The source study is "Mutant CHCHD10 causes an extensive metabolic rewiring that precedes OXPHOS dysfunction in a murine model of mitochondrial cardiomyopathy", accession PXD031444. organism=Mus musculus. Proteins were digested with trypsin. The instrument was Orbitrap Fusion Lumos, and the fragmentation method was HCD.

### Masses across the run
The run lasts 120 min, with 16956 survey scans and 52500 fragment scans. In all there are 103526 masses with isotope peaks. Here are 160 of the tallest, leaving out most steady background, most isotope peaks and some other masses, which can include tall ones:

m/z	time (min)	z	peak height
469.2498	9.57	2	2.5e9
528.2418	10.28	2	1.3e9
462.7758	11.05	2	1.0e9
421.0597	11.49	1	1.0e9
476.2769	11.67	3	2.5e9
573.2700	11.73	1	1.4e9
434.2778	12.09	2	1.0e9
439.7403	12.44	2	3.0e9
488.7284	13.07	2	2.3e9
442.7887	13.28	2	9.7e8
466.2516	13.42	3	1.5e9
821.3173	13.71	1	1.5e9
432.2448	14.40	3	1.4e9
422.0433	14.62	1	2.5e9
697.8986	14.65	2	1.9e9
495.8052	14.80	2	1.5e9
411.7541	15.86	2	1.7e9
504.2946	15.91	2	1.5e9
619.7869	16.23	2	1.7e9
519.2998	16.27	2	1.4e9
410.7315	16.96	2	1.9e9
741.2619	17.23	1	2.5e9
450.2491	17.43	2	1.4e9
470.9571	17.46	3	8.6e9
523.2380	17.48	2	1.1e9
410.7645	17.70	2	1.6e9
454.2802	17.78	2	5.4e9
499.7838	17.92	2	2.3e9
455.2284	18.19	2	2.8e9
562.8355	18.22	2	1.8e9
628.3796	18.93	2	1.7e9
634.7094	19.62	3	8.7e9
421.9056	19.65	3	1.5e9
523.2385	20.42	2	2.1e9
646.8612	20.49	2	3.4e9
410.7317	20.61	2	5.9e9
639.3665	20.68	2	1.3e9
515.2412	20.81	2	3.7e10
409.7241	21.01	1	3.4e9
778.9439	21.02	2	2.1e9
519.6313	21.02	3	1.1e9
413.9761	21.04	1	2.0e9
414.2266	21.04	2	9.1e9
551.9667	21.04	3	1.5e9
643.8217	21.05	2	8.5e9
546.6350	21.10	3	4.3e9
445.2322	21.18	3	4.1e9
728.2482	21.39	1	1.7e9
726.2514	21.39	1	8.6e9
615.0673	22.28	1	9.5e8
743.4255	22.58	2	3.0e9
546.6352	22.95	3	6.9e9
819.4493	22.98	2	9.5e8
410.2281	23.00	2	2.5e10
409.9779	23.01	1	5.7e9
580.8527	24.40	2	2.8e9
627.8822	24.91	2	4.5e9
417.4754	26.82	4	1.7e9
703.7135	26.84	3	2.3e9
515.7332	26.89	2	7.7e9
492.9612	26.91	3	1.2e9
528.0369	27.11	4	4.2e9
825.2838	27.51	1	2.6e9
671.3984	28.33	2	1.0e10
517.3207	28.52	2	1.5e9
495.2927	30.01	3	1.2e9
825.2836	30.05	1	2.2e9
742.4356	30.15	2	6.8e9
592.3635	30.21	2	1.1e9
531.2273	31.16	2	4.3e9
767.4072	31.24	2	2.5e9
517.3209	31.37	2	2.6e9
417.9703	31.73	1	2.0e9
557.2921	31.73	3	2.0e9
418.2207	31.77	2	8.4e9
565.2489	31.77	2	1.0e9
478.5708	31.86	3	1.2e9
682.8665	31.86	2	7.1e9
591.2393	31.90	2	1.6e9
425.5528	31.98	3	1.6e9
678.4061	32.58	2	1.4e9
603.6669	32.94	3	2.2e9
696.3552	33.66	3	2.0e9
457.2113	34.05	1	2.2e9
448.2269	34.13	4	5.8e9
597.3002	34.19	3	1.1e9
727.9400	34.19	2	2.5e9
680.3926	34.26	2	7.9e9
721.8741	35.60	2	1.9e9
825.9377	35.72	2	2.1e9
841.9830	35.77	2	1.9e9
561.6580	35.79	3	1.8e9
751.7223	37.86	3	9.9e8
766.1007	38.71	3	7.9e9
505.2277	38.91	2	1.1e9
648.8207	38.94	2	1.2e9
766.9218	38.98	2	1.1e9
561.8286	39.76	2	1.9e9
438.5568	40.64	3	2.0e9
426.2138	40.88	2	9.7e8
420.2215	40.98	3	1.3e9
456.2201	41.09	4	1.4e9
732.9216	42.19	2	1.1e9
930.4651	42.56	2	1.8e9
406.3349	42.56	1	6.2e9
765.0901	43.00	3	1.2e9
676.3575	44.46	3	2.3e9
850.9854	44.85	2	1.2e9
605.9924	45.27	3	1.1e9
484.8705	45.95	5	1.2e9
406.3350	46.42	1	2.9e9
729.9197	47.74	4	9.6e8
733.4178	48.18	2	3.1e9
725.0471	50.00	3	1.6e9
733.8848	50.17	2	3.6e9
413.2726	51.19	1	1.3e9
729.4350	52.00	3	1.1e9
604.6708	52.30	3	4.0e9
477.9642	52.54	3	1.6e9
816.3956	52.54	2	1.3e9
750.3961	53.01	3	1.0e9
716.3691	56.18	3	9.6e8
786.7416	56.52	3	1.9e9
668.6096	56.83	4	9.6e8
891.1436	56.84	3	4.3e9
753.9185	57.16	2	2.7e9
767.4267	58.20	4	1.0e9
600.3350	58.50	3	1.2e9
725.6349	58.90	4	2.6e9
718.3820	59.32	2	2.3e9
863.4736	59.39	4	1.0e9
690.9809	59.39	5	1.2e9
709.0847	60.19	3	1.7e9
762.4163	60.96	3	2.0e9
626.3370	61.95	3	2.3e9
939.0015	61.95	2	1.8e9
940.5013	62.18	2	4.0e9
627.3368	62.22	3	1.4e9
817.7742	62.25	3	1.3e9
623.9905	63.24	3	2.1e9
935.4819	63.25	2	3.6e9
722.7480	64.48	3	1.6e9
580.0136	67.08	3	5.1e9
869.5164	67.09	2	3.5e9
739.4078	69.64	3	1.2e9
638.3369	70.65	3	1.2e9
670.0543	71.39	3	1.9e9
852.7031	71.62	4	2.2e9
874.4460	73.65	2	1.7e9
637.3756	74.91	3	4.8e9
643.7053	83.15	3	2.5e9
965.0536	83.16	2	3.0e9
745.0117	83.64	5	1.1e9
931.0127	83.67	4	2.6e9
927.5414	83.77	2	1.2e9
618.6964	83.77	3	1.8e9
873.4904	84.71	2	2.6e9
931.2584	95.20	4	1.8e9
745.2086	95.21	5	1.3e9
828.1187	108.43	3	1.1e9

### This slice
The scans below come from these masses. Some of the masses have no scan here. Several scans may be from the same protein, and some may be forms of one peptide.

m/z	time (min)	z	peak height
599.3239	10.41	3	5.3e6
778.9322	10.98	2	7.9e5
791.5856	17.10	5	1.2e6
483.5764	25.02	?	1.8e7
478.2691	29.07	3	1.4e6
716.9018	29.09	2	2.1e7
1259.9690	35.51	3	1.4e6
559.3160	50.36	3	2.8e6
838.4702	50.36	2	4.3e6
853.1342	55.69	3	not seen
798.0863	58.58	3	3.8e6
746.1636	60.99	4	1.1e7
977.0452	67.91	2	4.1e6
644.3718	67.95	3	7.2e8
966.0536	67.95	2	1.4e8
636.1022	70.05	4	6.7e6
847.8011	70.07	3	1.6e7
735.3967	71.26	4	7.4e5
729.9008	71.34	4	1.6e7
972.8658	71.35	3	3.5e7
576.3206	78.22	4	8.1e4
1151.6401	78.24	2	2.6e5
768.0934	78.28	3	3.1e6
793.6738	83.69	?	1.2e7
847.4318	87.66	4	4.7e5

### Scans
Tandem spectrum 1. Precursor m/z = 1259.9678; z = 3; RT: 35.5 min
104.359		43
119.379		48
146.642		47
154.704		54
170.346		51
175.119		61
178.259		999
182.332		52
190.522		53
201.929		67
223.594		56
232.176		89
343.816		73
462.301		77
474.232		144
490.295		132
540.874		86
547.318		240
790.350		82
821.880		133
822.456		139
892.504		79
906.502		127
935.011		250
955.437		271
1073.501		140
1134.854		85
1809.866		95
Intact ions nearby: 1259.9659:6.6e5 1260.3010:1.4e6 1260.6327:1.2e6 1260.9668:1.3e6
Hits: {"(tmtpro)-GGAGPP(ox)GPEGGK(tmtpro)GPAGP(ox)PGP(ox)PGASGSP(ox)GLQGMP(ox)GER": "10%", "(tmtpro)-GGAGP(ox)PGPEGGK(tmtpro)GPAGPP(ox)GP(ox)PGASGSP(ox)GLQGMP(ox)GER": "10%", "(tmtpro)-GGAGP(ox)PGPEGGK(tmtpro)GPAGP(ox)PGPP(ox)GASGSP(ox)GLQGMP(ox)GER": "10%"}
Localization is not certain.
From: Collagen alpha-1(III) chain (Col3a1, P08121), if the peptide is right
Assignments (first sequence): 955.437: y20++; 935.011: b16++; 547.318: b4; 474.232: y4; 1073.501: y10; 822.456: b13++; 821.880: y17++; 490.295: b3; 906.502: b15++; 790.350: y7; 462.301: a3; 175.119: y1

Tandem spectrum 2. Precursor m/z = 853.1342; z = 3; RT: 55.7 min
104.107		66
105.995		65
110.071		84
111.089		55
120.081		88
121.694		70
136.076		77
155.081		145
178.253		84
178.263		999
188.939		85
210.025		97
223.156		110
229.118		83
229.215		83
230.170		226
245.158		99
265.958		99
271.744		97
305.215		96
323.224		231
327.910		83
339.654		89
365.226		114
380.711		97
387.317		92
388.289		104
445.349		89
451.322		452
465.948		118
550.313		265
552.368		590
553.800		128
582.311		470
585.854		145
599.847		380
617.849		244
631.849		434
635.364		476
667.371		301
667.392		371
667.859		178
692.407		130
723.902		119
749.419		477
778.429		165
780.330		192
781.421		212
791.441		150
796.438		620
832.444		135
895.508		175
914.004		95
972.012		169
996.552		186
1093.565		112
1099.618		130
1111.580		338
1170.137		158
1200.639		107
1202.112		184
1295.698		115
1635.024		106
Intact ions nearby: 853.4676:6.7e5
Hits: {"(tmtpro)-VRGDVGM(ox)AGVAIDTVEDTK(tmtpro)": "99%"}
From: Methylmalonyl-CoA mutase, mitochondrial (Mmut, P16332)
Assignments: 796.438: y4; 552.368: y2; 582.311: b9++; 451.322: y1; 631.849: b10++; 667.392: y3; 1111.580: y7; 667.371: b11++; 781.421: b13++; 996.552: y6; 895.508: y5; 778.429: y4-H2O; 1099.618: b9-CH4SO; 553.800: b8++; 723.902: b12++; 1295.698: y9; 1093.565: y7-H2O; 305.215: tag ion

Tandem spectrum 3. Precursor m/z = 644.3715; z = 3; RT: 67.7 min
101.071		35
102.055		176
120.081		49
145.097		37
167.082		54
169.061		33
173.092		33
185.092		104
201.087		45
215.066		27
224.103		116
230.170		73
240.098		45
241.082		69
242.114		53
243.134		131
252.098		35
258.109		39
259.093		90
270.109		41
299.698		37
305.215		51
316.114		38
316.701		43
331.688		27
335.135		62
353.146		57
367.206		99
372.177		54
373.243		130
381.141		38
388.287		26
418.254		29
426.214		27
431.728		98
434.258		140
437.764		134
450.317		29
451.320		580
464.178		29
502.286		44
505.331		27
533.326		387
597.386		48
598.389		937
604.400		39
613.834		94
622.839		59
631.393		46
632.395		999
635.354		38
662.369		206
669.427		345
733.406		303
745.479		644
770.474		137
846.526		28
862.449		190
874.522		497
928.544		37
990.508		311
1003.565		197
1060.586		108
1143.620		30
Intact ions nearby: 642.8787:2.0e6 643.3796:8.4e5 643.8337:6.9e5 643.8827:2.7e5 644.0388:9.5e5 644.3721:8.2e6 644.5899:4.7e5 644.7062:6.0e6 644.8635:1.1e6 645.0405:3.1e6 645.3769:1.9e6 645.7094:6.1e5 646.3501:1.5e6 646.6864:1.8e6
Hits: {"(tmtpro)-EVVLEEGTTAFK(tmtpro)": "99%"}
From: Platelet glycoprotein 4 (Cd36, Q08857)
Assignments: 632.395: b3; 598.389: y2; 745.479: b4; 451.320: y1; 874.522: b5; 533.326: b2; 669.427: y3; 1003.565: b6; 102.055: immonium E; 434.258: b1; 770.474: y4; 243.134: int. LE; 1060.586: b7; 259.093: int. EE; 241.082: int. EE-H2O; 372.177: int. LEE; 305.215: tag ion; 120.081: immonium F; 604.400: a3; 316.114: int. EEG; 928.544: y6; 145.097: int. TA-CO; 299.698: y2++; 173.092: int. TA; 1143.620: b8-H2O; 846.526: a5; 505.331: a2

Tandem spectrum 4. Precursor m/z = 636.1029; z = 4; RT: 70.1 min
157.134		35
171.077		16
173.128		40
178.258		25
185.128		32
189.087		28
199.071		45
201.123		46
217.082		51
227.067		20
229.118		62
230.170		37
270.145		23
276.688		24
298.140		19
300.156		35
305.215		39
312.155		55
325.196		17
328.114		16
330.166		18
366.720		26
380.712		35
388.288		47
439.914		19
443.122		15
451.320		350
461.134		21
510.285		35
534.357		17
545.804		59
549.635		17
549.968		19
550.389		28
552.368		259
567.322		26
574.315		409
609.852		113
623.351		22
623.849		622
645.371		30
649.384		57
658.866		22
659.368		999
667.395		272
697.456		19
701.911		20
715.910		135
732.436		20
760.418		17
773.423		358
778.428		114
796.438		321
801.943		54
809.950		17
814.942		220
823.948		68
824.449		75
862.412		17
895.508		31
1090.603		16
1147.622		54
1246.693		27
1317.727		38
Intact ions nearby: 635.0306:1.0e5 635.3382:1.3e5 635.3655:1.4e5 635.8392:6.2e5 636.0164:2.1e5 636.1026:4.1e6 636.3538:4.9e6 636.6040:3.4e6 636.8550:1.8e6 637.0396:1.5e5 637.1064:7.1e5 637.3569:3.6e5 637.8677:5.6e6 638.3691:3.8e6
Relative to scan 2, the neutral mass is about 16.00 Da lighter. The peaks in common include that scan's y1, y2, y3, y4 and y5. Moved by the same mass, divided by the ion's charge: that scan's b8++ to 545.804, b9++ to 574.315, b10++ to 623.849, b11++ to 659.368, b12++ to 715.910.
Hits: {"(tmtpro)-VRGDVGMAGVAIDTVEDTK(tmtpro)": "99%"}
From: Methylmalonyl-CoA mutase, mitochondrial (Mmut, P16332)
Assignments: 659.368: b11++; 623.849: b10++; 574.315: b9++; 773.423: b13++; 451.320: y1; 796.438: y4; 667.395: y3; 552.368: y2; 814.942: b14-H2O++; 715.910: b12++; 778.428: y4-H2O; 824.449: b14++ iso1; 823.948: b14++; 229.118: int. ID; 545.804: b8++; 649.384: y3-H2O; 312.155: int. IDT-H2O; 1147.622: b9; 217.082: int. DT; 201.123: int. TV; 199.071: int. DT-H2O; 173.128: int. TV-CO; 305.215: tag ion; 1317.727: b11; 300.156: int. AID; 510.285: b7++; 157.134: int. AI-CO; 185.128: int. AI; 895.508: y5; 189.087: int. DT-CO; 1246.693: b10; 366.720: b4++; 276.688: y2++; 732.436: b4; 330.166: int. IDT; 325.196: y3-H2O++; 534.357: y2-H2O; 1090.603: b8

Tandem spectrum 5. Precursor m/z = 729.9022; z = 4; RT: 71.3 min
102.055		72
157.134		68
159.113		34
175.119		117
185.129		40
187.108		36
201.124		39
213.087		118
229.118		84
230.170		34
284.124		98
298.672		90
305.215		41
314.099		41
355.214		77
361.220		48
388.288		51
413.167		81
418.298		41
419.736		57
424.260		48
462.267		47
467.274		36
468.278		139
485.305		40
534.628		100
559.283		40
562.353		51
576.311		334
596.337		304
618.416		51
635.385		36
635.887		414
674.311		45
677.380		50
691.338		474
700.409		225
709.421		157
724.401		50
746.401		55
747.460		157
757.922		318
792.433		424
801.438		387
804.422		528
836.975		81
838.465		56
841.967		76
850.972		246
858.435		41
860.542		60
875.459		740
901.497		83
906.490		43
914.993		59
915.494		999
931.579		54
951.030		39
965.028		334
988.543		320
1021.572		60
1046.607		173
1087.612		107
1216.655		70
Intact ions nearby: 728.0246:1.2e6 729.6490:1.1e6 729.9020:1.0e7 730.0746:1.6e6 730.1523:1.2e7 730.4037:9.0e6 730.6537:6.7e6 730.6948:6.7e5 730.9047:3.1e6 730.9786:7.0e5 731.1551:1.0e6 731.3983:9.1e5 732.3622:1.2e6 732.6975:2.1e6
Hits: {"(tmtpro)-YQLEK(tmtpro)EDSVEVLAIDNTSVR": "99%"}
From: Methylmalonyl-CoA mutase, mitochondrial (Mmut, P16332)
Assignments: 915.494: b10++; 875.459: y8; 804.422: y7; 691.338: y6; 792.433: b8-H2O++; 635.887: b5++; 801.438: b8++; 965.028: b11++; 576.311: y5; 988.543: y9; 757.922: b7++; 596.337: b2; 850.972: b9++; 700.409: b6++; 709.421: b3; 468.278: b1; 175.119: y1; 1087.612: y10; 229.118: int. VE; 841.967: b9-H2O++; 102.055: immonium E; 1216.655: y11; 157.134: int. LA-CO; 1021.572: b12++; 838.465: b4; 562.353: int. EK(tmtpro); 677.380: int. K(tmtpro)ED; 361.220: y3; 462.267: y4; 674.311: y6-NH3; 906.490: b10-H2O++; 305.215: tag ion; 858.435: y8-NH3; 185.129: int. LA; 559.283: y5-NH3; 201.124: int. VE-CO; 187.108: int. SV; 159.113: int. SV-CO

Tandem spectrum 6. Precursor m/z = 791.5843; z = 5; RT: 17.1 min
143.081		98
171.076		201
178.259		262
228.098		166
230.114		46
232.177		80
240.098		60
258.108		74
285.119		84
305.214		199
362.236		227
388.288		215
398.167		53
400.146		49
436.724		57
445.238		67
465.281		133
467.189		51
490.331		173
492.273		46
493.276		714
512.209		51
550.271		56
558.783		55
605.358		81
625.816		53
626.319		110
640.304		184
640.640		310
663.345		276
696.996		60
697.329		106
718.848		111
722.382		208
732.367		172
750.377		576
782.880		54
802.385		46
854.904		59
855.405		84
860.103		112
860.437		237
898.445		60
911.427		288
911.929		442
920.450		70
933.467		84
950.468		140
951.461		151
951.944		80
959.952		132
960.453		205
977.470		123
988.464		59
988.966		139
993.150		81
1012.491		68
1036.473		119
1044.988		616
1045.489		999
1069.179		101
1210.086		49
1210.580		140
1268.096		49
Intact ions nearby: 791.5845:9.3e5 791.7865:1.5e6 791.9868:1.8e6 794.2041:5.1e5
Hits: {"(tmtpro)-GMP(ox)GSP(ox)GGP(ox)GNDGK(tmtpro)P(ox)GPP(ox)GSQGESGRP(ox)GP(ox)PGPSGPR": "35%"}
From: Collagen alpha-1(III) chain (Col3a1, P08121), if the peptide is right
Assignments: 1045.489: y22++ iso1; 493.276: b2; 1044.988: y22++; 750.377: b5; 911.929: y19++ iso1; 640.640: y20+++ iso1; 911.427: y19++; 663.345: b4; 860.437: y24+++ iso1; 362.236: b1; 722.382: a5; 960.453: y20++ iso1; 171.076: int. P(ox)G; 305.214: tag ion; 640.304: y20+++; 490.331: int. GK(tmtpro); 732.367: b5-H2O; 228.098: int. P(ox)GG; 950.468: y10; 988.966: y21++ iso1; 465.281: a2; 959.952: y20++; 977.470: b8; 1036.473: y22-NH3++; 860.103: y24+++; 718.848: y15++; 697.329: y22+++ iso1; 143.081: int. P(ox)G-CO; 855.405: y18++ iso1; 933.467: b14++; 285.119: int. P(ox)GN; 993.150: y28+++; 605.358: int. DGK(tmtpro); 258.108: int. P(ox)GS; 920.450: b7; 898.445: y25+++; 240.098: int. P(ox)GS-H2O; 696.996: y22+++; 988.464: y21++; 854.904: y18++; 782.880: y16++; 398.167: int. P(ox)GGP(ox)G; 625.816: y13++; 512.209: int. P(ox)GGP(ox)GN; 400.146: int. P(ox)GND

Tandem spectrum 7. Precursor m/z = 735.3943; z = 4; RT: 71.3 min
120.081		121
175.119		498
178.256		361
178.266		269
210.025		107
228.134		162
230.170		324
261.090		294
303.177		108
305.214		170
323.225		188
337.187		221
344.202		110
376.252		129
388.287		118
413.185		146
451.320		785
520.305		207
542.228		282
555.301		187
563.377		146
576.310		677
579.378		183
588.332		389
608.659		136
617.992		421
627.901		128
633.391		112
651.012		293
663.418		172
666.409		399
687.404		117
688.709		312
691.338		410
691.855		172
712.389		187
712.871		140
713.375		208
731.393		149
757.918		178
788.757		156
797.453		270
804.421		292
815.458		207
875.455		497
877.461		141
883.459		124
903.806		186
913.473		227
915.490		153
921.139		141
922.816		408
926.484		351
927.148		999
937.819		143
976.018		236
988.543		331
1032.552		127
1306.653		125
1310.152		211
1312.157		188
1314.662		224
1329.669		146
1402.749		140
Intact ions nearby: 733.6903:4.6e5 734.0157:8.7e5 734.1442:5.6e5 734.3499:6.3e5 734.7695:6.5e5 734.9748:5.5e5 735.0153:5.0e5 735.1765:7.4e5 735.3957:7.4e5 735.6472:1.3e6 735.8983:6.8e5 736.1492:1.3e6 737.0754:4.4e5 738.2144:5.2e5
Hits: {"(tmtpro)-YQLEK(tmtpro)EDSVEVLAIDNTSVR with a sodium ion in place of a proton (+21.982 Da); the site is not settled": "40%"}
From: Methylmalonyl-CoA mutase, mitochondrial (Mmut, P16332), if the peptide is right
Assignments: 576.310: y5; 175.119: y1; 875.455: y8; 691.338: y6; 926.484: b10++; 988.543: y9; 804.421: y7; 976.018: b11++; 713.375: y13++ iso1; 757.918: b7++; 305.214: tag ion; 712.871: y13++; 1032.552: b12++

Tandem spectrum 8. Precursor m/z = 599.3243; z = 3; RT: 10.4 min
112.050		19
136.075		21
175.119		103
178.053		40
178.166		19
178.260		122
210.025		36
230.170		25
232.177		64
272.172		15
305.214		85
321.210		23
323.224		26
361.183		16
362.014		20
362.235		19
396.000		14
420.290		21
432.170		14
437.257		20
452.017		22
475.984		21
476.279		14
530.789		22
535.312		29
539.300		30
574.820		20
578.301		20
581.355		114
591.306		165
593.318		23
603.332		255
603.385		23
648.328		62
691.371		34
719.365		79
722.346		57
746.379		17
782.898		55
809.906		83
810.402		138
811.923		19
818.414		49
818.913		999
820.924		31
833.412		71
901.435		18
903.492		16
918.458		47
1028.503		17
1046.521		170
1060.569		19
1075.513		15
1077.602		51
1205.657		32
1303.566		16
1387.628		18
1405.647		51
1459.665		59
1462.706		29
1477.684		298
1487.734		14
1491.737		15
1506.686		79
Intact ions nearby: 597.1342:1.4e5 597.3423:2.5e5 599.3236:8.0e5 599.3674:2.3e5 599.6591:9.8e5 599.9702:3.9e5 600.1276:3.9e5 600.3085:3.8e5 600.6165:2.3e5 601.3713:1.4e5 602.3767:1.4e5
Hits: {"(tmtpro)-GNDGAP(ox)GK(tmtpro)NGER": "70%"}
From: Collagen alpha-1(III) chain (Col3a1, P08121), if the peptide is right
Assignments: 603.332: y9++; 591.306: b3; 175.119: y1; 305.214: tag ion; 719.365: b5; 648.328: b4; 1077.602: y7; 691.371: a5; 1205.657: y9; 539.300: y7++; 593.318: prec-H2O+++; 530.789: y7-NH3++; 574.820: y8++; 362.235: b1; 1060.569: y7-NH3; 361.183: y3; 476.279: b2

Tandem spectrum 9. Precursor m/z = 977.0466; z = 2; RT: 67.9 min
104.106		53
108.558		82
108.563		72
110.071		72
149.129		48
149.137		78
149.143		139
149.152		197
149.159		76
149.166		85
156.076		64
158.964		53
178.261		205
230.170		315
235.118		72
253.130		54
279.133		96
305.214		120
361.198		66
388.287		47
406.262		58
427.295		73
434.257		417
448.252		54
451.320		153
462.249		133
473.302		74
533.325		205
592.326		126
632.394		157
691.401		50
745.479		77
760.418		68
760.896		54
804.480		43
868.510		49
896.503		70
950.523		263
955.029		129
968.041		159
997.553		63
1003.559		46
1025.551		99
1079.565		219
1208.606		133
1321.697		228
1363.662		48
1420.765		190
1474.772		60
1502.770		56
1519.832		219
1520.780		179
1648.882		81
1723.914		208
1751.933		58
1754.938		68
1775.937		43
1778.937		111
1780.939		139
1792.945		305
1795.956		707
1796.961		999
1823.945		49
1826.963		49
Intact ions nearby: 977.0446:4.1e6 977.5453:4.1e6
Hits: none found

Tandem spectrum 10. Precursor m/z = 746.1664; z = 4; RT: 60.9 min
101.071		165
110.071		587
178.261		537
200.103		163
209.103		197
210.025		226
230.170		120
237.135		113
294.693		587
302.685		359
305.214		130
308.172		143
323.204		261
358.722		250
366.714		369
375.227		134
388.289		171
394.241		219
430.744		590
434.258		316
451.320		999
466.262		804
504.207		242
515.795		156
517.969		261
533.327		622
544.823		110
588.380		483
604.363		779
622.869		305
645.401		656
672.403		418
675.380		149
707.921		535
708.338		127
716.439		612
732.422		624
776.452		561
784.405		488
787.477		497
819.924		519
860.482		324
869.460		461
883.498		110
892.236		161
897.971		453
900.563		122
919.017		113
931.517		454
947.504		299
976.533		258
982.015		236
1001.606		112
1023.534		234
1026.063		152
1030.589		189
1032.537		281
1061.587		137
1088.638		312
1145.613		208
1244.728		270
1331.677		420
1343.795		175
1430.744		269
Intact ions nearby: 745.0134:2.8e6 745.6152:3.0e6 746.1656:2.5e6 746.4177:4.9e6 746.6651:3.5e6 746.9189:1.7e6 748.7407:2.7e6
Hits: {"(tmtpro)-EVAQQAVDADVHAVGVSTLAAGHK(tmtpro)": "99%"}
From: Methylmalonyl-CoA mutase, mitochondrial (Mmut, P16332)
Assignments: 451.320: y1; 604.363: b3; 645.401: y3; 732.422: b4; 533.327: b2; 716.439: y4; 110.071: immonium H; 294.693: y2++; 776.452: y13++; 707.921: y12++; 819.924: b13++; 787.477: y5; 784.405: b12++; 588.380: y2; 869.460: b14++; 931.517: b6; 897.971: b15++; 1331.677: b10; 672.403: y11++; 860.482: b5; 434.258: b1; 1088.638: y8; 622.869: y10++; 947.504: b16++; 1032.537: b18-H2O++; 1244.728: y10; 1430.744: b11; 517.969: y13+++; 323.204: y3++; 976.533: y17++; 358.722: y4++; 982.015: b17-H2O++; 394.241: y5++; 1145.613: b8; 209.103: int. HA; 1030.589: b7; 1343.795: y11; 101.071: immonium Q; 200.103: int. AQ; 1026.063: y18++; 308.172: int. VHA; 1061.587: y19++; 305.214: tag ion; 900.563: y6; 237.135: int. VH; 919.017: y16++; 1001.606: y7; 544.823: y8++; 883.498: y15++

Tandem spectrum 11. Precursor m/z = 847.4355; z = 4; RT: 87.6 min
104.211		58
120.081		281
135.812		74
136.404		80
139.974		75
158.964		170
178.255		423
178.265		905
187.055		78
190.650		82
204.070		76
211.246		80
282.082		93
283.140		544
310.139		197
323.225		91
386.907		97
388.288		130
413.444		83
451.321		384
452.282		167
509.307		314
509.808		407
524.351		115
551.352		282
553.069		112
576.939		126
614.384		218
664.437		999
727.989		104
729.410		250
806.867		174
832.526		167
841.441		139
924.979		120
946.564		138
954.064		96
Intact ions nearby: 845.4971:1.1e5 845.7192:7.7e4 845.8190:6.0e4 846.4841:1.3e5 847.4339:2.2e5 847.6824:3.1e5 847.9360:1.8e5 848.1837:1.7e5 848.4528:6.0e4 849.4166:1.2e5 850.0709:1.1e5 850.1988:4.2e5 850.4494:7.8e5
Hits: {"(tmtpro)-FVLPANAFASPLQNPDNHC(cam)FC(cam)TEK(tmtpro) isolated at M+1": "75%", "(tmtpro)-FVLPANAFASPLQNPDN(deam)HC(cam)FC(cam)TEK(tmtpro)": "10%"}
The 1 Da shift has two readings: isotope or deamidation.
From: Platelet glycoprotein 4 (Cd36, Q08857)
Assignments (first sequence): 664.437: b3; 283.140: int. PAN; 451.321: y1; 551.352: b2; 120.081: immonium F; 452.282: b1; 832.526: b5; 841.441: y4; 946.564: b6

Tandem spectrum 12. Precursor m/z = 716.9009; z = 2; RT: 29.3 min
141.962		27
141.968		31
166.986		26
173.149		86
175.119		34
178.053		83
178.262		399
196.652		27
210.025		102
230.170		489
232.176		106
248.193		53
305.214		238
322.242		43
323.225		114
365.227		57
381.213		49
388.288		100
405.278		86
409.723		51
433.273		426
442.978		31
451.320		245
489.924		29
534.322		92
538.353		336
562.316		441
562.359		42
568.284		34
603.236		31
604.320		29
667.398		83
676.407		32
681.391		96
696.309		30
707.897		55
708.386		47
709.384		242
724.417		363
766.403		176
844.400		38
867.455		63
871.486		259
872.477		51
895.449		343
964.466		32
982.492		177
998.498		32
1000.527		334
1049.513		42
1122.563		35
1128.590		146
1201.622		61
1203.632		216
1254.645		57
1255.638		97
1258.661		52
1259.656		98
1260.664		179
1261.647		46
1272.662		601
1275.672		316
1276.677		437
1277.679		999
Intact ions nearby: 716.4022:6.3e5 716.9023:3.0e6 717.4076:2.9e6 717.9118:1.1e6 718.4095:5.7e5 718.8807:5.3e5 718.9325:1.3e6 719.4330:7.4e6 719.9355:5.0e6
Hits: {"(tmtpro)-QEFGESK(tmtpro)": "99%"}
From: Methylmalonyl-CoA mutase, mitochondrial (Mmut, P16332)
Assignments: 562.316: b2; 433.273: b1; 724.417: y4; 895.449: b5; 538.353: y2; 1000.527: y6; 871.486: y5; 451.320: y1; 709.384: b3; 305.214: tag ion; 766.403: b4; 681.391: a3; 534.322: a2; 405.278: a1; 667.398: y3; 867.455: a5; 707.897: prec-H2O++; 708.386: prec-NH3++; 964.466: b6-H2O

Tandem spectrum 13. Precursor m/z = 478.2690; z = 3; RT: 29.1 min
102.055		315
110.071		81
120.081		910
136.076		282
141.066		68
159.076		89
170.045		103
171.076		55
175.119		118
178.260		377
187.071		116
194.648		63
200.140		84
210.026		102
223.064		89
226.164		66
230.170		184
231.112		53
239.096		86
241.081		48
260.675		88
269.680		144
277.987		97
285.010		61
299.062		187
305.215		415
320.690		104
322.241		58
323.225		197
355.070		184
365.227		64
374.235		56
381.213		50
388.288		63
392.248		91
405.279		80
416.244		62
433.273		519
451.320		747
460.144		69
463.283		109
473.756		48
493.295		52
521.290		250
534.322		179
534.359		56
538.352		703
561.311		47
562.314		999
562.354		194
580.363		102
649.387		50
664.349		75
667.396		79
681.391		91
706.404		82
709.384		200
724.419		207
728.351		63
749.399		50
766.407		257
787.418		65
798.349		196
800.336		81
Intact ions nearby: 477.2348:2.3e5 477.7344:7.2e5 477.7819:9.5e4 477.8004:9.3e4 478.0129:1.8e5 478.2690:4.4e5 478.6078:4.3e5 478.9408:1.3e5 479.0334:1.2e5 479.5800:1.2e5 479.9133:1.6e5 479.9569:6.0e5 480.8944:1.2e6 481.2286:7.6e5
The same neutral mass as scan 12, at another charge and at about the same time. Shared peaks include scan 12's b1, b2, b3, b4, y1, y2, y3 and y4.
Hits: {"(tmtpro)-QEFGESK(tmtpro)": "98%"}
From: Methylmalonyl-CoA mutase, mitochondrial (Mmut, P16332)
Assignments: 562.314: b2; 120.081: immonium F; 451.320: y1; 538.352: y2; 433.273: b1; 305.215: tag ion; 102.055: immonium E; 766.407: b4; 724.419: y4; 709.384: b3; 534.322: a2; 269.680: y2++; 187.071: int. GE; 681.391: a3; 159.076: int. GE-CO; 260.675: y2-H2O++; 706.404: y4-H2O; 405.279: a1; 667.396: y3; 226.164: y1++; 649.387: y3-H2O

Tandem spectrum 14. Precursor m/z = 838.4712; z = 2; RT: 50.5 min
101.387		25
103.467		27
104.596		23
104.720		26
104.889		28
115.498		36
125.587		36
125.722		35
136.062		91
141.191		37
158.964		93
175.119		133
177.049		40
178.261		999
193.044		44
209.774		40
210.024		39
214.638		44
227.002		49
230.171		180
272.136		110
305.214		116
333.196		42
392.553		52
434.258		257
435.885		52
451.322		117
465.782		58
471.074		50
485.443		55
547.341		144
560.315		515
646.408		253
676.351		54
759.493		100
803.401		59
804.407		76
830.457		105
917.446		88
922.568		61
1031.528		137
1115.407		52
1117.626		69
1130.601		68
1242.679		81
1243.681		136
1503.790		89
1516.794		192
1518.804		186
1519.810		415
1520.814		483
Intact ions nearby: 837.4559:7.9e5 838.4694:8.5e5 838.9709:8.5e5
Hits: {"(tmtpro)-ELVLNGADTAVNR": "99%"}
From: Probable E3 ubiquitin-protein ligase HERC4 (Herc4, Q6PAV2)
Assignments: 560.315: y5; 434.258: b1; 646.408: b3; 547.341: b2; 175.119: y1; 305.214: tag ion; 272.136: y2-NH3; 759.493: b4; 917.446: y9; 1242.679: y12; 803.401: y8

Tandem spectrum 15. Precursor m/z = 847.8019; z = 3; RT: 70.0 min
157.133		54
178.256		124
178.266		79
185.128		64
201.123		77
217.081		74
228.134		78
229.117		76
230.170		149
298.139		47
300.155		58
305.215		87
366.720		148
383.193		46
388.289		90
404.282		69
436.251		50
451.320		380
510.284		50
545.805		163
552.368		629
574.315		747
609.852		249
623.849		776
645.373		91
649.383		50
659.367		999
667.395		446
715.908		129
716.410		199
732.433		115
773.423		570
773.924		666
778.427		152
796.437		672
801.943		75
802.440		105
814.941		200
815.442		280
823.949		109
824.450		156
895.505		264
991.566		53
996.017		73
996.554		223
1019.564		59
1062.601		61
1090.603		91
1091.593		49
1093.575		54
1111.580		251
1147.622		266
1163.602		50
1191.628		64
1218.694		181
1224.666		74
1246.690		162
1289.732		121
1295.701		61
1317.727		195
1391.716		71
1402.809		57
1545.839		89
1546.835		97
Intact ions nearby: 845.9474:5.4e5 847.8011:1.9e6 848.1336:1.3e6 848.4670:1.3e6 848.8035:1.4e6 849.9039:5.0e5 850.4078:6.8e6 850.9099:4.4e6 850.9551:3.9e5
Same neutral mass as scan 4, in a different charge state and at about the same time. The peaks in common include that scan's b12++, b13++, b14++, y1, y2, y3, y4 and y5.
Hits: {"(tmtpro)-VRGDVGMAGVAIDTVEDTK(tmtpro)": "99%"}
From: Methylmalonyl-CoA mutase, mitochondrial (Mmut, P16332)
Assignments: 659.367: b11++; 623.849: b10++; 574.315: b9++; 796.437: y4; 773.924: b13++ iso1; 552.368: y2; 773.423: b13++; 667.395: y3; 451.320: y1; 815.442: b14-H2O++ iso1; 1147.622: b9; 895.505: y5; 1111.580: y7; 996.554: y6; 814.941: b14-H2O++; 716.410: b12++ iso1; 1317.727: b11; 1218.694: a10; 545.805: b8++; 1246.690: b10; 824.450: b14++ iso1; 778.427: y4-H2O; 366.720: b4++; 715.908: b12++; 1289.732: a11; 732.433: b4; 823.949: b14++; 1546.835: b13 iso1; 1090.603: b8; 1545.839: b13; 305.215: tag ion; 228.134: int. AGV; 201.123: int. TV; 229.117: int. ID; 217.081: int. DT; 1224.666: y8; 404.282: b1; 185.128: int. AI; 1062.601: a8; 1295.701: y9; 1019.564: b7; 300.155: int. AID; 157.133: int. AI-CO; 1093.575: y7-H2O; 991.566: a7; 649.383: y3-H2O; 436.251: b6-NH3++; 510.284: b7++

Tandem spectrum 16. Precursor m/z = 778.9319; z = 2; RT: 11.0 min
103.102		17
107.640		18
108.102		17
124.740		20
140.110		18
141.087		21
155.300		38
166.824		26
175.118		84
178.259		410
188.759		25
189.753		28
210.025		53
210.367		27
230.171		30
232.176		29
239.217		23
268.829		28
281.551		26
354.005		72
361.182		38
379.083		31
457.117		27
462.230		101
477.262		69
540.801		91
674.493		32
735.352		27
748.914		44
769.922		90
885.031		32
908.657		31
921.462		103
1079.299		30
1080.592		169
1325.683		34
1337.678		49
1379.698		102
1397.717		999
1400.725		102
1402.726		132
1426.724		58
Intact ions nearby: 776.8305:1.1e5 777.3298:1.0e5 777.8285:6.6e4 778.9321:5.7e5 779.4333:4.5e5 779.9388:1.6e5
Hits: {"(tmtpro)-GDK(tmtpro)GETGER": "60%"}
From: Collagen alpha-1(III) chain (Col3a1, P08121), if the peptide is right
Assignments: 1080.592: y7; 462.230: y4; 540.801: y7++; 769.922: prec-H2O++; 175.118: y1; 477.262: b2; 361.182: y3

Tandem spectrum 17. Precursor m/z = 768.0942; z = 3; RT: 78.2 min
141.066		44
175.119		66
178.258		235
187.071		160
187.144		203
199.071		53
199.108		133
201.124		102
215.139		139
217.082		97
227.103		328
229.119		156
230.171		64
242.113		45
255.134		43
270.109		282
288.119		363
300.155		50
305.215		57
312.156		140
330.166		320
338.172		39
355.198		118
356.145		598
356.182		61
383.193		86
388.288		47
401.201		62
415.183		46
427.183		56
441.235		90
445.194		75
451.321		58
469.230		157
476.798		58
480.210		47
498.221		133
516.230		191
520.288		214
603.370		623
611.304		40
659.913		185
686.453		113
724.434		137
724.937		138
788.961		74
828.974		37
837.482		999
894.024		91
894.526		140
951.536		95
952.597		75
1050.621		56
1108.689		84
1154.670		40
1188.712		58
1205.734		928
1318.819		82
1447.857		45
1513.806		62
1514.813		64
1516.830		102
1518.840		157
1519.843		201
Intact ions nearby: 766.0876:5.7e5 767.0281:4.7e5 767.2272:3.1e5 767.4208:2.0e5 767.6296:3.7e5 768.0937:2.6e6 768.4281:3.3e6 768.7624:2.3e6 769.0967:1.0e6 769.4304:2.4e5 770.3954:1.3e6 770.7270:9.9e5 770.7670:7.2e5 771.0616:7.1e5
Hits: {"ADTLDLPEELPGVK(tmtpro)PFTR": "99%"}
From: Methylmalonyl-CoA mutase, mitochondrial (Mmut, P16332)
Assignments: 837.482: y12++; 1205.734: y8; 603.370: y8++; 356.145: int. PEE; 288.119: b3; 227.103: int. PE; 330.166: int. DTL; 270.109: b3-H2O; 520.288: y4; 187.144: int. TL-CO; 516.230: b5; 659.913: y9++; 187.071: b2; 469.230: int. LPEE; 229.119: int. LD; 894.526: y13++ iso1; 312.156: int. DTL-H2O; 215.139: int. TL; 724.937: y10++ iso1; 724.434: y10++; 199.108: int. PE-CO; 498.221: b5-H2O; 686.453: int. PGVK(tmtpro); 201.124: int. LD-CO; 217.082: int. DT; 951.536: y14++; 894.024: y13++; 383.193: b4-H2O; 1108.689: y7; 1318.819: y9; 952.597: y5; 445.194: int. DTLD; 788.961: y11++; 175.119: y1; 401.201: b4; 1188.712: y8-NH3; 476.798: y5++; 305.215: tag ion; 199.071: int. DT-H2O; 1447.857: y10; 611.304: b6-H2O; 828.974: y12-NH3++

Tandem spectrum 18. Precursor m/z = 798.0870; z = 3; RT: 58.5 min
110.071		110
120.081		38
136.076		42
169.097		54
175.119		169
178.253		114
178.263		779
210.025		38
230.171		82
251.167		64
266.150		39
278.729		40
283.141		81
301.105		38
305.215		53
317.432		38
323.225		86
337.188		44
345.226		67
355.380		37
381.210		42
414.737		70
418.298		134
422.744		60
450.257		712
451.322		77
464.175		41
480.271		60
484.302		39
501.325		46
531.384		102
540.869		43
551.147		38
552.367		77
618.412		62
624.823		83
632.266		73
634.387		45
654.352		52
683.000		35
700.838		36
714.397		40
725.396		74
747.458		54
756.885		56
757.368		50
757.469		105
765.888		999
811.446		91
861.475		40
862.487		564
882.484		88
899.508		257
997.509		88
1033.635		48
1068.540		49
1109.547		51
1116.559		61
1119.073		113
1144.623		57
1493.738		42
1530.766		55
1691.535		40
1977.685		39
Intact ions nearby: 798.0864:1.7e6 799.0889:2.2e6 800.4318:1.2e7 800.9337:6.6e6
Hits: {"(tmtpro)-LLSEDPANYADAPTEGIRR": "99%"}
From: 5-oxoprolinase (Oplah, Q8K010)
Assignments: 765.888: y14++; 450.257: y8++; 862.487: b5; 899.508: y8; 175.119: y1; 418.298: b1; 531.384: b2; 811.446: y7-NH3; 997.509: y9-NH3; 882.484: y8-NH3; 624.823: y11++; 283.141: int. PAN; 632.266: int. PANYAD; 414.737: y7++; 251.167: y4++; 618.412: b3; 1144.623: b8; 756.885: y14-H2O++; 1530.766: y14; 169.097: int. PA; 747.458: b4; 305.215: tag ion; 757.368: y14-NH3++; 1068.540: y10-NH3; 501.325: y4; 136.076: immonium Y; 1493.738: b11; 464.175: int. NYAD; 714.397: y6-NH3; 484.302: y4-NH3

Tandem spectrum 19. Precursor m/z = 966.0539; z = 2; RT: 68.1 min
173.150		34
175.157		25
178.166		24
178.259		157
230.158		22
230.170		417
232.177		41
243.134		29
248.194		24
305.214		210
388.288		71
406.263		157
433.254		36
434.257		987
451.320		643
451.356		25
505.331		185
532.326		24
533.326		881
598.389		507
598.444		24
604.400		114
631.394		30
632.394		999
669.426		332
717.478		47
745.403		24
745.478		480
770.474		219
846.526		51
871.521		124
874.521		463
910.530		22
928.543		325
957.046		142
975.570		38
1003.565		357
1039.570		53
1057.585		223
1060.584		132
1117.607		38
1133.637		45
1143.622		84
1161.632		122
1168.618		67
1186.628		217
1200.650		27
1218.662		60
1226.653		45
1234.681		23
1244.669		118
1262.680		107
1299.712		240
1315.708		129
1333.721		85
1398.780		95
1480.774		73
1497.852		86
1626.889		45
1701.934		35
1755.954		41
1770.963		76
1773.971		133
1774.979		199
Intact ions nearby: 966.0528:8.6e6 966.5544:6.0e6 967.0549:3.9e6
Same neutral mass as scan 3, in a different charge state and at about the same time. Recurring here: scan 3's b5, b6, b7, y1, y2, y3, y4 and y6.
Hits: {"(tmtpro)-EVVLEEGTTAFK(tmtpro)": "99%"}
From: Platelet glycoprotein 4 (Cd36, Q08857)
Assignments: 632.394: b3; 434.257: b1; 533.326: b2; 451.320: y1; 598.389: y2; 745.478: b4; 874.521: b5; 1003.565: b6; 669.426: y3; 928.543: y6; 1299.712: y9; 1057.585: y7; 770.474: y4; 1186.628: y8; 305.214: tag ion; 505.331: a2; 406.263: a1; 957.046: prec-H2O++; 1060.584: b7; 1315.708: b10-H2O; 871.521: y5; 1161.632: b8; 1244.669: b9-H2O; 604.400: a3; 1262.680: b9; 1398.780: y10; 1497.852: y11; 1333.721: b10; 1143.622: b8-H2O; 1480.774: b11; 1168.618: y8-H2O; 1039.570: y7-H2O; 846.526: a5; 717.478: a4; 1133.637: a8; 975.570: a6; 243.134: int. LE; 1234.681: a9; 910.530: y6-H2O

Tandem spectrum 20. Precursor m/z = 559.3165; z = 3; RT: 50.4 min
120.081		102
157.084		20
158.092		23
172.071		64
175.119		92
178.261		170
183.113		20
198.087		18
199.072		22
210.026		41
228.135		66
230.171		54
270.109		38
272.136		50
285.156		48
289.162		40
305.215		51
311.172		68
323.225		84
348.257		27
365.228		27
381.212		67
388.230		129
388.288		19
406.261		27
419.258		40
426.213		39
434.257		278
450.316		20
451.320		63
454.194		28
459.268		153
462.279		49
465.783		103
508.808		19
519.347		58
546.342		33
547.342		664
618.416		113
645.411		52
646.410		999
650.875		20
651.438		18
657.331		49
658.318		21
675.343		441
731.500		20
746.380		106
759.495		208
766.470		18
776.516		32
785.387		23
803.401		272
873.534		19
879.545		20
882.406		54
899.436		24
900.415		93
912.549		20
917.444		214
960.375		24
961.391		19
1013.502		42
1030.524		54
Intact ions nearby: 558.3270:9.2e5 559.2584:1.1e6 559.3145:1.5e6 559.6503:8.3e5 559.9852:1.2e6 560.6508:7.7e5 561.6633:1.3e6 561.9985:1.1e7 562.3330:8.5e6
Same neutral mass as scan 14, at another charge and at about the same time. The peaks in common include scan 14's b1, b2, b3, b4, y1, y8 and y9.
Hits: {"(tmtpro)-ELVLNGADTAVNR": "99%"}
From: Probable E3 ubiquitin-protein ligase HERC4 (Herc4, Q6PAV2)
Assignments: 646.410: b3; 547.342: b2; 675.343: y6; 434.257: b1; 803.401: y8; 917.444: y9; 759.495: b4; 459.268: y4; 388.230: y3; 618.416: a3; 746.380: y7; 900.415: y9-NH3; 175.119: y1; 228.135: int. LN; 172.071: int. NG; 519.347: a2; 1030.524: y10; 305.215: tag ion; 272.136: y2-NH3; 657.331: y6-H2O; 285.156: int. LNG; 1013.502: y10-NH3; 289.162: y2; 406.261: a1; 899.436: y9-H2O; 785.387: y8-H2O; 158.092: y1-NH3; 658.318: y6-NH3; 731.500: a4; 912.549: b6-H2O; 873.534: b5

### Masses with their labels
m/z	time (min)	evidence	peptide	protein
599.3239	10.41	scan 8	(tmtpro)-GNDGAP(ox)GK(tmtpro)NGER (uncertain)	Col3a1, if the peptide is right
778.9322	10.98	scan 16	(tmtpro)-GDK(tmtpro)GETGER (uncertain)	Col3a1, if the peptide is right
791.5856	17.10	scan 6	(tmtpro)-GMP(ox)GSP(ox)GGP(ox)GNDGK(tmtpro)P(ox)GPP(ox)GSQGESGRP(ox)GP(ox)PGPSGPR (only a guess)	Col3a1, if the peptide is right
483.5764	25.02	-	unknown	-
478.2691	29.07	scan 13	(tmtpro)-QEFGESK(tmtpro)	Mmut
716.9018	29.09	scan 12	(tmtpro)-QEFGESK(tmtpro)	Mmut
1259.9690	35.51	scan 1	(tmtpro)-GGAGPP(ox)GPEGGK(tmtpro)GPAGP(ox)PGP(ox)PGASGSP(ox)GLQGMP(ox)GER (only a guess)	Col3a1, if the peptide is right
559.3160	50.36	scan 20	(tmtpro)-ELVLNGADTAVNR	Herc4
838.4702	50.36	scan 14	(tmtpro)-ELVLNGADTAVNR	Herc4
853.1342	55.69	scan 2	(tmtpro)-VRGDVGM(ox)AGVAIDTVEDTK(tmtpro)	Mmut
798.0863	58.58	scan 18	(tmtpro)-LLSEDPANYADAPTEGIRR	Oplah
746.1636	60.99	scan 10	(tmtpro)-EVAQQAVDADVHAVGVSTLAAGHK(tmtpro)	Mmut
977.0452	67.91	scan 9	unknown	-
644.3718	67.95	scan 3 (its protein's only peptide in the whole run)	(tmtpro)-EVVLEEGTTAFK(tmtpro)	Cd36 (rests on one peptide)
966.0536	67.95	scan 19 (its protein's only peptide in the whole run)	(tmtpro)-EVVLEEGTTAFK(tmtpro)	Cd36 (rests on one peptide)
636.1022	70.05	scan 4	(tmtpro)-VRGDVGMAGVAIDTVEDTK(tmtpro)	Mmut
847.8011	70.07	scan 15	(tmtpro)-VRGDVGMAGVAIDTVEDTK(tmtpro)	Mmut
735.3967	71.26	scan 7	(tmtpro)-YQLEK(tmtpro)EDSVEVLAIDNTSVR with a sodium ion in place of a proton (+21.982 Da) (unlocalised) (only a guess)	Mmut, if the peptide is right
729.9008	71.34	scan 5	(tmtpro)-YQLEK(tmtpro)EDSVEVLAIDNTSVR	Mmut
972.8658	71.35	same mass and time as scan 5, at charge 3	(tmtpro)-YQLEK(tmtpro)EDSVEVLAIDNTSVR	Mmut
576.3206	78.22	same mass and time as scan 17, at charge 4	ADTLDLPEELPGVK(tmtpro)PFTR	Mmut
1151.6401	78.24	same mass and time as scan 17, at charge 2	ADTLDLPEELPGVK(tmtpro)PFTR	Mmut
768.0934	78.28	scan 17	ADTLDLPEELPGVK(tmtpro)PFTR	Mmut
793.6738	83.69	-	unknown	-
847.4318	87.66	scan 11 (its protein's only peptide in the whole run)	(tmtpro)-FVLPANAFASPLQNPDNHC(cam)FC(cam)TEK(tmtpro) isolated at M+1 (uncertain)	Cd36 (rests on one peptide)

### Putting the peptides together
- Scans 2, 4, 5, 10, 12, 13, 15 and 17: 5 peptides of Methylmalonyl-CoA mutase, mitochondrial (Mmut, P16332). These scans cover residues 74-91, 151-169, 490-509, 587-593 and 654-677 of its 748 residues. Scan 7 may belong here too.
- Scans 3, 11 and 19: 2 peptides of Platelet glycoprotein 4 (Cd36, Q08857). These scans cover residues 41-52 and 293-316 of its 472 residues.